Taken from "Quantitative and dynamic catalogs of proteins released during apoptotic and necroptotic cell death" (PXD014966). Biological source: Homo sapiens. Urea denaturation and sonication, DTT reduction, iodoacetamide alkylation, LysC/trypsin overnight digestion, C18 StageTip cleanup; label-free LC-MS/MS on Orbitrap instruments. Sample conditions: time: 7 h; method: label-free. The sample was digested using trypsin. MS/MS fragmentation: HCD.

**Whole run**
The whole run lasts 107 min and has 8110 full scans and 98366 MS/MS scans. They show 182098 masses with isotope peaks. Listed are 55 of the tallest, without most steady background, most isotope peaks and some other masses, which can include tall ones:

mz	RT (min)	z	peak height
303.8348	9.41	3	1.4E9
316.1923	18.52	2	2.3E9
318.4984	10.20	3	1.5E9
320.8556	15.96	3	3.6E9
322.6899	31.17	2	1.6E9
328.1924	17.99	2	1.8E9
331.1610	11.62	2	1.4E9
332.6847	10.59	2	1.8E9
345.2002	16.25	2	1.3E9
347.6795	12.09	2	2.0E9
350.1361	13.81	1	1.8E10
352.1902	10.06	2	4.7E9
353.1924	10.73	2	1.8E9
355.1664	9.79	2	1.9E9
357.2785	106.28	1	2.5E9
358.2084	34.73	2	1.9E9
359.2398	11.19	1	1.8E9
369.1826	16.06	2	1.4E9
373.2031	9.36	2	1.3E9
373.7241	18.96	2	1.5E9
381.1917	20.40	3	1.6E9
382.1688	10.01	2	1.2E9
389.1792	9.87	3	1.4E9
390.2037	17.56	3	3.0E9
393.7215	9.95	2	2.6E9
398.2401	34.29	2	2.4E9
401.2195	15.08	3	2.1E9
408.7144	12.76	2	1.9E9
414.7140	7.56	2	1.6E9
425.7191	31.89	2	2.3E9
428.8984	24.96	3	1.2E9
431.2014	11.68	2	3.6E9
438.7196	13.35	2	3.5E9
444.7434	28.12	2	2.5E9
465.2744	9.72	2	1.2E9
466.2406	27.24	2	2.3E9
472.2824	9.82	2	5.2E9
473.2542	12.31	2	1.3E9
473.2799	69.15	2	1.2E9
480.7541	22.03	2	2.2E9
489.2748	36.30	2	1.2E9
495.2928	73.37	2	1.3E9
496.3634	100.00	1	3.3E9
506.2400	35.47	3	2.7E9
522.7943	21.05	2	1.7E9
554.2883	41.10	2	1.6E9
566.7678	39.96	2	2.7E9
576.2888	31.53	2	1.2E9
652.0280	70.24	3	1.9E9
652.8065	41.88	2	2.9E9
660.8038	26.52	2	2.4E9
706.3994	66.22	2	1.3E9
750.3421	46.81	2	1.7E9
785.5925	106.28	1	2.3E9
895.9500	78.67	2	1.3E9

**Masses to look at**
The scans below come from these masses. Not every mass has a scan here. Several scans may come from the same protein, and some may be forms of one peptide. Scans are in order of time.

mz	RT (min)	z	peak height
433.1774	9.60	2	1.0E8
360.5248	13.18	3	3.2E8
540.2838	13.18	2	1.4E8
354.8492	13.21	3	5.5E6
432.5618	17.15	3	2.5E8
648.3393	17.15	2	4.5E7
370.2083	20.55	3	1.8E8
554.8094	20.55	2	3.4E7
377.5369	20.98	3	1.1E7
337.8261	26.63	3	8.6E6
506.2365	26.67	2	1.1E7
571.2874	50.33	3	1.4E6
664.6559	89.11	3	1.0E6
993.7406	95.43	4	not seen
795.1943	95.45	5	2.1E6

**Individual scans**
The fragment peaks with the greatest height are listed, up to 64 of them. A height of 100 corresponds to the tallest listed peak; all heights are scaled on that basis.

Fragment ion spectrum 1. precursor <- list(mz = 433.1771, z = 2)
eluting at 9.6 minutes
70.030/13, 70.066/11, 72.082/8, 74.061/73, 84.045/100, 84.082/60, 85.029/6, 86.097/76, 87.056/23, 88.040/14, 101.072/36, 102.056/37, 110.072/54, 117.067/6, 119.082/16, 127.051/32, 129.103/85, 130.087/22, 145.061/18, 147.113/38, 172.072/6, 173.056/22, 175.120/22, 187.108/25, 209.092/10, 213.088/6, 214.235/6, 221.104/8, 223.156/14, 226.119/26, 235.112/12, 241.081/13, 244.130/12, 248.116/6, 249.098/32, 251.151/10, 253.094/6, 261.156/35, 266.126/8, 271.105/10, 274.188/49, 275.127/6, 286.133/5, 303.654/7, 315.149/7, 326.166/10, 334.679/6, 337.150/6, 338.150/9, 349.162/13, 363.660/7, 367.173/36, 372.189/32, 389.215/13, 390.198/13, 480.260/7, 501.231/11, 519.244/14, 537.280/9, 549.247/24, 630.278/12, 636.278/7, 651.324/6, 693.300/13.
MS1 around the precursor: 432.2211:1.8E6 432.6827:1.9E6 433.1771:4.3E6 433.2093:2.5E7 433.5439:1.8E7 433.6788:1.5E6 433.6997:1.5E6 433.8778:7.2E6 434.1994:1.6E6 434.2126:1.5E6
Suggested sequence: GDGSC[Carbamidomethyl]DVR
Probability: 0.99
Ions assigned: 72.082 = immonium V; 88.040 = immonium D; 145.061 = a2; 173.056 = b2; 175.120 = y1; 274.188 = y2; 275.127 = y4(2+); 338.150 = y6-H2O(2+); 372.189 = y3-NH3; 389.215 = y3; 549.247 = y4; 636.278 = y5; 693.300 = y6

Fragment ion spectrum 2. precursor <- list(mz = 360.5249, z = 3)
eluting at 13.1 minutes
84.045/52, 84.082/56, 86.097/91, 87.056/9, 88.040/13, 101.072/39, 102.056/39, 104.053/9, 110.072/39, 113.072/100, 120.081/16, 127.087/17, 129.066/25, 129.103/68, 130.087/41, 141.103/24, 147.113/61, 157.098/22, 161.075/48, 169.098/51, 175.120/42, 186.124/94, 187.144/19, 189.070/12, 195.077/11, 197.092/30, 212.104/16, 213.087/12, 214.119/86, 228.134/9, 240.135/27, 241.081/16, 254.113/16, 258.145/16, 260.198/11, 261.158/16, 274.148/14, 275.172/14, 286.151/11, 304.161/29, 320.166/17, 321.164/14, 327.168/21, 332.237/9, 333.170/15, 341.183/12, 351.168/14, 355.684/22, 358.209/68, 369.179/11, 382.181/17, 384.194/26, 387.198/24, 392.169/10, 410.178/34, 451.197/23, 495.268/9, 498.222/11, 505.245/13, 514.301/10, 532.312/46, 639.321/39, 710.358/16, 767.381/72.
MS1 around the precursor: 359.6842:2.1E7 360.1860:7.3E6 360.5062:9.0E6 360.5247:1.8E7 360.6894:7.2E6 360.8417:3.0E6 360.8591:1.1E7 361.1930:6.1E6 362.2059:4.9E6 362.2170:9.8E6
Suggested sequence: VNVGAGSHPNK
Probability: 0.99
Ions assigned: 84.082 = immonium K-NH3; 87.056 = immonium N; 110.072 = immonium H; 129.103 = y1-H2O; 130.087 = y1-NH3; 147.113 = y1; 186.124 = a2; 197.092 = b2-NH3; 214.119 = b2; 228.134 = internal VGA; 261.158 = y2; 320.166 = y6(2+); 341.183 = y3-NH3; 355.684 = y7(2+); 358.209 = y3; 384.194 = y8(2+); 495.268 = y4; 639.321 = y6; 710.358 = y7; 767.381 = y8

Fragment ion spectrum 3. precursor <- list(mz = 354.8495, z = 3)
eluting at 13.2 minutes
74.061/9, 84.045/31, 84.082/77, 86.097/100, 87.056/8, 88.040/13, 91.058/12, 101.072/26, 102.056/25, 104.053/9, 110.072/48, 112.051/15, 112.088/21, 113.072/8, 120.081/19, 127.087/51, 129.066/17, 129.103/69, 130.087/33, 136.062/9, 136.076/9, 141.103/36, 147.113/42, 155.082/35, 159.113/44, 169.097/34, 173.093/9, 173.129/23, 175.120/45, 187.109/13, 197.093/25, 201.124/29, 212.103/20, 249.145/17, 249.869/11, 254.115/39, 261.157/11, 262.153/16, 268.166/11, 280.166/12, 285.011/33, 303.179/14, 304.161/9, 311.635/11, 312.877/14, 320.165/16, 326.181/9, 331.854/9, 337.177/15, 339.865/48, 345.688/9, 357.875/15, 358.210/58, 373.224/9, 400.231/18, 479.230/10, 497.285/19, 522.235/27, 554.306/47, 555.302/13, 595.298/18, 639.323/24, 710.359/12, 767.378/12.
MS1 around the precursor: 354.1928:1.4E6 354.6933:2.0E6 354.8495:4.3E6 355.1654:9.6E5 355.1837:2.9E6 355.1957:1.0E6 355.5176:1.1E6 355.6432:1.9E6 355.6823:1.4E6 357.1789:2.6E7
Relative to scan 2, the neutral mass is about 17.03 Da lighter. Shared peaks include scan 2's y1, y2, y3, y6, y6(2+), y7 and y8. Shifted by that mass: scan 2's b2 to 197.093.
Suggested sequence: VN[Ammonia-loss]VGAGSHPNK
Probability: 0.70
Ions assigned: 74.061 = y1(2+); 84.082 = immonium K-NH3; 87.056 = immonium N; 110.072 = immonium H; 129.103 = y1-H2O; 130.087 = y1-NH3; 147.113 = y1; 169.097 = a2; 197.093 = b2; 254.115 = internal N[Ammonia-loss]VG; 261.157 = y2; 268.166 = a3; 320.165 = y6(2+); 358.210 = y3; 639.323 = y6; 710.359 = y7; 767.378 = y8

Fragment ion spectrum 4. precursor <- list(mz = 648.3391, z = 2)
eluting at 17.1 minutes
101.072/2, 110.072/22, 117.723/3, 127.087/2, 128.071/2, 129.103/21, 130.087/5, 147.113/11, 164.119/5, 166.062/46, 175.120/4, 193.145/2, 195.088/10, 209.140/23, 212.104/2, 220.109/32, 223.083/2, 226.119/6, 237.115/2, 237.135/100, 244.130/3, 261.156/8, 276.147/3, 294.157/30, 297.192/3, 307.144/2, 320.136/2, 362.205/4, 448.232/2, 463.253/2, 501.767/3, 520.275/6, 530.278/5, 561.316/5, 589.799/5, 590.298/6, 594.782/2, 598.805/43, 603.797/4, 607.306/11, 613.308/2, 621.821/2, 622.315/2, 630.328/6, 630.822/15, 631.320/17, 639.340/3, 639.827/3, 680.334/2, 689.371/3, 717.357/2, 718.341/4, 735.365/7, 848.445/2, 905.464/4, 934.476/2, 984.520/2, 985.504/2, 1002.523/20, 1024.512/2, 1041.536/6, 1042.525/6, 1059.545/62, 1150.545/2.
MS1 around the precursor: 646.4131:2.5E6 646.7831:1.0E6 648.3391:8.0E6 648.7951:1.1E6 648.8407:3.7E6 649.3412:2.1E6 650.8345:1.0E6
Suggested sequence: VHGPGIQSGTTNK
Probability: 0.99
Ions assigned: 101.072 = immonium Q; 110.072 = immonium H; 129.103 = y1-H2O; 130.087 = y1-NH3; 147.113 = y1; 195.088 = internal HG; 209.140 = a2; 212.104 = internal GPG; 237.135 = b2; 244.130 = y2-NH3; 261.156 = y2; 276.147 = b3-H2O; 294.157 = b3; 362.205 = y3; 448.232 = b5; 463.253 = y4; 501.767 = y10(2+); 520.275 = y5; 530.278 = y11(2+); 561.316 = b6; 589.799 = y12-H2O(2+); 590.298 = y12-NH3(2+); 598.805 = y12(2+); 607.306 = y6; 639.340 = precursor-H2O(2+); 639.827 = precursor-NH3(2+); 689.371 = b7; 717.357 = y7-H2O; 718.341 = y7-NH3; 735.365 = y7; 848.445 = y8; 905.464 = y9; 934.476 = b10; 984.520 = y10-H2O; 985.504 = y10-NH3; 1002.523 = y10; 1041.536 = y11-H2O; 1042.525 = y11-NH3; 1059.545 = y11

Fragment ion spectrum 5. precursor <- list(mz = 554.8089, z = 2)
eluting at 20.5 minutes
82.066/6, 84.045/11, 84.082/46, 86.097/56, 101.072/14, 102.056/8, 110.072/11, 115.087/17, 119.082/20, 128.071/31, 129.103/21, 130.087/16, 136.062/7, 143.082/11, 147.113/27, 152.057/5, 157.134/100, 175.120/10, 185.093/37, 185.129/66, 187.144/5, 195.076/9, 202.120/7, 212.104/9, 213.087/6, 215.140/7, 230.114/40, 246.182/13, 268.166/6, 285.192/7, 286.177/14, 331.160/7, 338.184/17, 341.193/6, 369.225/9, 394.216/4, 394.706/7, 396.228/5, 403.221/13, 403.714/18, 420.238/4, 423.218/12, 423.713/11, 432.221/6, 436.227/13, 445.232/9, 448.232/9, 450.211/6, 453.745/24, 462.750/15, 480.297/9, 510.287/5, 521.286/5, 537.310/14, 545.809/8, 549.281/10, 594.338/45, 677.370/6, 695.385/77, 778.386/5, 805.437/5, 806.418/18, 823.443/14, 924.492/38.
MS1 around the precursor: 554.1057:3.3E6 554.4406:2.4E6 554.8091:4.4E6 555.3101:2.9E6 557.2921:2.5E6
Suggested sequence: ALTQTGGPHVK
Probability: 0.99
Ions assigned: 84.045 = immonium Q-NH3; 84.082 = immonium K-NH3; 86.097 = immonium L/I; 101.072 = immonium Q; 110.072 = immonium H; 129.103 = y1-H2O; 130.087 = y1-NH3; 147.113 = y1; 157.134 = a2; 185.129 = b2; 187.144 = internal LT-CO; 202.120 = internal TQ-CO; 212.104 = internal GGP; 215.140 = internal LT; 230.114 = internal TQ; 246.182 = y2; 268.166 = b3-H2O; 286.177 = b3; 331.160 = internal TQT; 396.228 = b4-H2O; 403.221 = y8-H2O(2+); 403.714 = y8-NH3(2+); 423.218 = b9-H2O(2+); 423.713 = b9-NH3(2+); 432.221 = b9(2+); 453.745 = y9-H2O(2+); 462.750 = y9(2+); 480.297 = y4; 510.287 = y10-H2O(2+); 545.809 = precursor-H2O(2+); 594.338 = y6; 677.370 = y7-H2O; 695.385 = y7; 805.437 = y8-H2O; 806.418 = y8-NH3; 823.443 = y8; 924.492 = y9

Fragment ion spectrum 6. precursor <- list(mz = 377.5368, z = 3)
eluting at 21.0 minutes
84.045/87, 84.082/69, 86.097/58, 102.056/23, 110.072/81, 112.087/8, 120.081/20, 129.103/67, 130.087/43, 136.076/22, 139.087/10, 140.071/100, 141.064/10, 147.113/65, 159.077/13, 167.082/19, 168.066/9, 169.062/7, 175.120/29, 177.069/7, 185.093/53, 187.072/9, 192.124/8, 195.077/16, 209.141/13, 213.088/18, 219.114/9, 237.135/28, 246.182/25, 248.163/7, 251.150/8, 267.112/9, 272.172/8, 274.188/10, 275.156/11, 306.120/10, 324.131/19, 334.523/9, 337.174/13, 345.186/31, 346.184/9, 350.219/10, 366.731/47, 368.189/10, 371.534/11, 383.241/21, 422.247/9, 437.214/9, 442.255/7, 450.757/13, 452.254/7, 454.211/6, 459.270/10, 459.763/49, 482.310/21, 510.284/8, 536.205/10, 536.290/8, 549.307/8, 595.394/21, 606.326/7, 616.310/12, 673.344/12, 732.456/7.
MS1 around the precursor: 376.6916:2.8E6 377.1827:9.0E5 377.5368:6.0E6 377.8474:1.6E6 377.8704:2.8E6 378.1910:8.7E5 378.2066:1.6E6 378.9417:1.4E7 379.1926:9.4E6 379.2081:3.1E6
Suggested sequence: E[Dehydrated]TGEHLVHVK
Probability: 0.60
Close rivals: ET[Dehydrated]GEHLVHVK (0.25); ETGE[Dehydrated]HLVHVK (0.05)
Ions assigned, taking the likeliest candidate: 84.045 = a1; 84.082 = immonium K-NH3; 86.097 = immonium L/I; 102.056 = immonium E; 110.072 = immonium H; 129.103 = y1-H2O; 130.087 = y1-NH3; 147.113 = y1; 159.077 = internal TG; 169.062 = internal GE-H2O; 185.093 = a2; 187.072 = internal GE; 192.124 = y3(2+); 195.077 = b2-H2O; 209.141 = internal VH-CO; 213.088 = b2; 237.135 = internal VH; 246.182 = y2; 251.150 = internal HL; 267.112 = internal EH; 306.120 = internal GEH-H2O; 324.131 = internal GEH; 350.219 = internal HLV; 366.731 = y6(2+); 371.534 = precursor-H2O(3+); 383.241 = y3; 422.247 = y7-H2O(2+); 437.214 = internal GEHL; 450.757 = y8-H2O(2+); 459.763 = y8(2+); 482.310 = y4; 510.284 = y9(2+); 595.394 = y5; 732.456 = y6

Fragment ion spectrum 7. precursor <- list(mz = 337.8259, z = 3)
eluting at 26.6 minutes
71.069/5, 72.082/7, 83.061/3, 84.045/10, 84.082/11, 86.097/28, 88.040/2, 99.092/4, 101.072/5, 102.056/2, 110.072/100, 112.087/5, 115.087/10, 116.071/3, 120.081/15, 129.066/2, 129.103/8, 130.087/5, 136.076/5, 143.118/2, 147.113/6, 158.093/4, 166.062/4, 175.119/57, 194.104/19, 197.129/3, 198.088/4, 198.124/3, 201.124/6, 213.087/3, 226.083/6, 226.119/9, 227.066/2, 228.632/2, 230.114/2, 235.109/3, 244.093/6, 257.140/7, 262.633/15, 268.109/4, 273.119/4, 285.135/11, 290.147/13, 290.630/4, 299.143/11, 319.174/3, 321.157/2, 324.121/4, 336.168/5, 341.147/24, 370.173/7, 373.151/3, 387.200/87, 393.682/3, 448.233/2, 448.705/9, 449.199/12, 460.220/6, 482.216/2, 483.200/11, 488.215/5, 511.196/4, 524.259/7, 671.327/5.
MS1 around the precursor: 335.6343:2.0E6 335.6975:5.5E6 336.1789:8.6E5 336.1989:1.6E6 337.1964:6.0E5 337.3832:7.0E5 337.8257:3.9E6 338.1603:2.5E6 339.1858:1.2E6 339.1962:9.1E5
Suggested sequence: PQDFHPDR
Probability: 0.99
Ions assigned: 84.045 = immonium Q-NH3; 88.040 = immonium D; 101.072 = immonium Q; 110.072 = immonium H; 112.087 = immonium R-NH3; 120.081 = immonium F; 158.093 = y1-NH3; 175.119 = y1; 194.104 = y3(2+); 198.124 = a2; 213.087 = internal PD; 226.119 = b2; 244.093 = internal QD; 257.140 = internal FH-CO; 262.633 = y4(2+); 273.119 = y2-NH3; 285.135 = internal FH; 290.147 = y2; 324.121 = b3-NH3; 336.168 = y5(2+); 341.147 = b3; 370.173 = y3-NH3; 387.200 = y3; 393.682 = y6(2+); 448.705 = y7-H2O(2+); 449.199 = y7-NH3(2+); 460.220 = a4; 488.215 = b4; 524.259 = y4; 671.327 = y5

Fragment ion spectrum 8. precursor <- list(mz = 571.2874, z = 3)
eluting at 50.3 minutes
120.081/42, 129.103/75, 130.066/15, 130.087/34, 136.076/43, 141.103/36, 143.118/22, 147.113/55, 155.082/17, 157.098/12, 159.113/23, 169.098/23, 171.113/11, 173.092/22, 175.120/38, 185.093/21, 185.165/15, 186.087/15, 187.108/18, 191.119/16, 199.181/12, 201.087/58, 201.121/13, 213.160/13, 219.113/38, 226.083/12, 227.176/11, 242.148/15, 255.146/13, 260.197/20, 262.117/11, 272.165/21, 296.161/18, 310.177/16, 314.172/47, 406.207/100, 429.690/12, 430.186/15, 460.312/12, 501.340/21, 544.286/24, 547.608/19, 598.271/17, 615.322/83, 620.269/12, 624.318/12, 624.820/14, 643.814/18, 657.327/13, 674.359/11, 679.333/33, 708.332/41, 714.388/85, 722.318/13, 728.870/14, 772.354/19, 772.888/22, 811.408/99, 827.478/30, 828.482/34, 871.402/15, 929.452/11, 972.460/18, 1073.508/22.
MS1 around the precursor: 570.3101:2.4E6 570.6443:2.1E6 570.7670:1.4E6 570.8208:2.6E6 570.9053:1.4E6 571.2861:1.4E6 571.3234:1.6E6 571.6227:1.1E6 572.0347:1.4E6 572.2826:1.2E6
Suggested sequence: APSVANVGSH[Carbamidomethyl]C[Carbamidomethyl]DLSLK
Probability: 0.70
Ions assigned: 129.103 = y1-H2O; 130.087 = y1-NH3; 141.103 = a2; 147.113 = y1; 169.098 = b2; 260.197 = y2; 460.312 = y4; 547.608 = y15(3+); 643.814 = y11(2+); 679.333 = y12(2+); 728.870 = y13(2+); 929.452 = y7; 1073.508 = y9

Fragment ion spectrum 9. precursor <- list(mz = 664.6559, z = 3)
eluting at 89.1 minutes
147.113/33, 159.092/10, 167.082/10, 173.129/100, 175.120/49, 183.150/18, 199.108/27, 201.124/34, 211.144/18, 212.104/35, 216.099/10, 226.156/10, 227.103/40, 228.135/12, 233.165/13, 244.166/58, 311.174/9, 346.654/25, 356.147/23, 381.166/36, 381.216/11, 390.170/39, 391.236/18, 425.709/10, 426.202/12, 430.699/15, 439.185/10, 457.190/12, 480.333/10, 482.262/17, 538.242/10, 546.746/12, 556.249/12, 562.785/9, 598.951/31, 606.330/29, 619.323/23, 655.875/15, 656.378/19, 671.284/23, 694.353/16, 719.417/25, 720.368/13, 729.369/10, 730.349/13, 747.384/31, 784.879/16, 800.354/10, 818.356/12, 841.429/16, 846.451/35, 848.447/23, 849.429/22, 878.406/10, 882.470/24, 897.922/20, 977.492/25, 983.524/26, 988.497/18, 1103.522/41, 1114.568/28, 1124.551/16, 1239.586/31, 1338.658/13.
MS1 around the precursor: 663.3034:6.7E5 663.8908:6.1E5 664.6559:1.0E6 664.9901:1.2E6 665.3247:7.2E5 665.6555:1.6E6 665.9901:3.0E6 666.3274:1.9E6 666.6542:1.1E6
Suggested sequence: PNVDEHSVMTYLSQFPK
Probability: 0.99
Ions assigned: 147.113 = y1; 212.104 = b2; 226.156 = y2-H2O; 244.166 = y2; 311.174 = b3; 346.654 = b6(2+); 381.166 = b7-H2O(2+); 390.170 = b7(2+); 391.236 = y3; 426.202 = b4; 430.699 = b8-H2O(2+); 546.746 = b10-H2O(2+); 606.330 = y5; 719.417 = y6; 878.406 = b8; 882.470 = y7; 983.524 = y8; 1114.568 = y9

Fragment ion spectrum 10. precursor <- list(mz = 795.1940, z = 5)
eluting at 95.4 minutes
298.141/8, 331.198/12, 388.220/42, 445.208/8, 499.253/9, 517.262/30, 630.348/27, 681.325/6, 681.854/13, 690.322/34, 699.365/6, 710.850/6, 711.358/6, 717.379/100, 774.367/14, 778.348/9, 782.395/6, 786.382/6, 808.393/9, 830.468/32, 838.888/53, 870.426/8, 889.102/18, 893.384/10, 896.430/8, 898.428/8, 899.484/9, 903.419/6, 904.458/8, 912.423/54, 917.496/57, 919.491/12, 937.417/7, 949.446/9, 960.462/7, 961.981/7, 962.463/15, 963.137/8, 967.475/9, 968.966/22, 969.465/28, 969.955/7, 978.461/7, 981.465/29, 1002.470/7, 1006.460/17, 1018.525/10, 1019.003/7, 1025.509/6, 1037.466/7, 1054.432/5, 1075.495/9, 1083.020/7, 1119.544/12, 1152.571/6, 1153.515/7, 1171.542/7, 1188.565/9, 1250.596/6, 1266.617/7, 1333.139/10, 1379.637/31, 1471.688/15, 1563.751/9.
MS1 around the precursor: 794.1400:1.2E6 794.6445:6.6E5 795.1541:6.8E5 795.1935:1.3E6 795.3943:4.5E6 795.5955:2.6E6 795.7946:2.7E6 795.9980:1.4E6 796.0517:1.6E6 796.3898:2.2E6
Suggested sequence: VSGQGLHEGHTFEPAEFIIDTRDAGYGGLSLSIEGPSK
Probability: 0.99
Ions assigned: 298.141 = internal EPA; 331.198 = y3; 388.220 = y4; 445.208 = internal FEPA; 499.253 = y5-H2O; 517.262 = y5; 630.348 = y6; 690.322 = b13(2+); 699.365 = y7-H2O; 717.379 = y7; 774.367 = b15(2+); 808.393 = b8; 830.468 = y8; 838.888 = b16(2+); 889.102 = b25(3+); 899.484 = y9-H2O; 903.419 = b17-H2O(2+); 904.458 = y18(2+); 912.423 = b17(2+); 917.496 = y9; 961.981 = y19(2+); 962.463 = b27(3+); 968.966 = b18(2+); 969.465 = b18(2+)+i; 981.465 = b28(3+); 1002.470 = b10; 1018.525 = y20(2+); 1025.509 = b19(2+); 1083.020 = b20(2+); 1152.571 = b33(3+); 1250.596 = b12; 1333.139 = b25(2+); 1379.637 = b13; 1471.688 = b28(2+)

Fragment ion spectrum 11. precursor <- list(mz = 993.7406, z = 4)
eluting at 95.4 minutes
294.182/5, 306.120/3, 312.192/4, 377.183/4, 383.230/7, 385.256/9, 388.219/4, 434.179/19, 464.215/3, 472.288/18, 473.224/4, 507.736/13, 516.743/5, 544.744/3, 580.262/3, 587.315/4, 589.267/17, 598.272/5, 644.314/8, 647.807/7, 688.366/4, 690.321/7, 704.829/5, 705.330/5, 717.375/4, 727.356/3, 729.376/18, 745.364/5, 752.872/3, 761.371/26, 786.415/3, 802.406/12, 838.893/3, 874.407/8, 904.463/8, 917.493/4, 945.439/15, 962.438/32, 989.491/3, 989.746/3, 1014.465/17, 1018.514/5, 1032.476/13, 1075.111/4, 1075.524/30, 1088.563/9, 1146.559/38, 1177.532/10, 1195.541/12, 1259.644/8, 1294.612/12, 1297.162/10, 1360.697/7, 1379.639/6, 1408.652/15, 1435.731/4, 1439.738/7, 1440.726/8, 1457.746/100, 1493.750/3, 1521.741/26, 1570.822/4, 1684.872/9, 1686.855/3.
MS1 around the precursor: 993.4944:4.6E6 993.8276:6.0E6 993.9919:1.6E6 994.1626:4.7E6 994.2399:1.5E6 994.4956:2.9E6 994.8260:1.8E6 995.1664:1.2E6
The same neutral mass as scan 10, in a different charge state and at about the same time. The peaks in common include scan 10's b13, b13(2+), b16(2+), y4, y7, y9, y18(2+) and y20(2+).
Suggested sequence: VSGQGLHEGHTFEPAEFIIDTRDAGYGGLSLSIEGPSK
Probability: 0.60
Ions assigned: 388.219 = y4; 690.321 = b13(2+); 717.375 = y7; 838.893 = b16(2+); 904.463 = y18(2+); 917.493 = y9; 962.438 = b27(3+); 989.491 = precursor-NH3(4+); 989.746 = precursor-NH3(4+)+i; 1018.514 = y20(2+); 1297.162 = y25(2+); 1379.639 = b13; 1435.731 = y15

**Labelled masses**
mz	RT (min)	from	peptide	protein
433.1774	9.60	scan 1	GDGSC[Carbamidomethyl]DVR	FLNA (or a close relative)
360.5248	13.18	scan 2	VNVGAGSHPNK	FLNA
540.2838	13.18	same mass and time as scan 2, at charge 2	VNVGAGSHPNK	FLNA
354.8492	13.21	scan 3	VN[Ammonia-loss]VGAGSHPNK (uncertain)	FLNA, if the peptide is right
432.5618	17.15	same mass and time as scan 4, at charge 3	VHGPGIQSGTTNK	FLNA
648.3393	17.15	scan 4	VHGPGIQSGTTNK	FLNA
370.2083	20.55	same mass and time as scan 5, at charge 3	ALTQTGGPHVK	FLNA
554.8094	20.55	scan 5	ALTQTGGPHVK	FLNA
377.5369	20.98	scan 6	E[Dehydrated]TGEHLVHVK (site uncertain)	FLNA
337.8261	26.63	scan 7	PQDFHPDR	FLNA
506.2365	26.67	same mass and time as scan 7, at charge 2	PQDFHPDR	FLNA
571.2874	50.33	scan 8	APSVANVGSH[Carbamidomethyl]C[Carbamidomethyl]DLSLK (uncertain)	FLNA, if the peptide is right
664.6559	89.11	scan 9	PNVDEHSVMTYLSQFPK	FLNA (or a close relative)
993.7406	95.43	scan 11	VSGQGLHEGHTFEPAEFIIDTRDAGYGGLSLSIEGPSK (uncertain)	FLNA, if the peptide is right
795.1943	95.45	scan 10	VSGQGLHEGHTFEPAEFIIDTRDAGYGGLSLSIEGPSK	FLNA

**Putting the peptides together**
- Scans 1, 2, 4, 5, 6, 7, 9 and 10: 8 peptides of Filamin-A (FLNA, P21333). These scans cover residues 250-266, 627-634, 667-674, 761-771, 1284-1294, 1360-1372, 2015-2024 and 2052-2089 of its 2647 residues. 2 of the peptides could also come from a close relative. Scans 3, 8 and 11 may belong here too.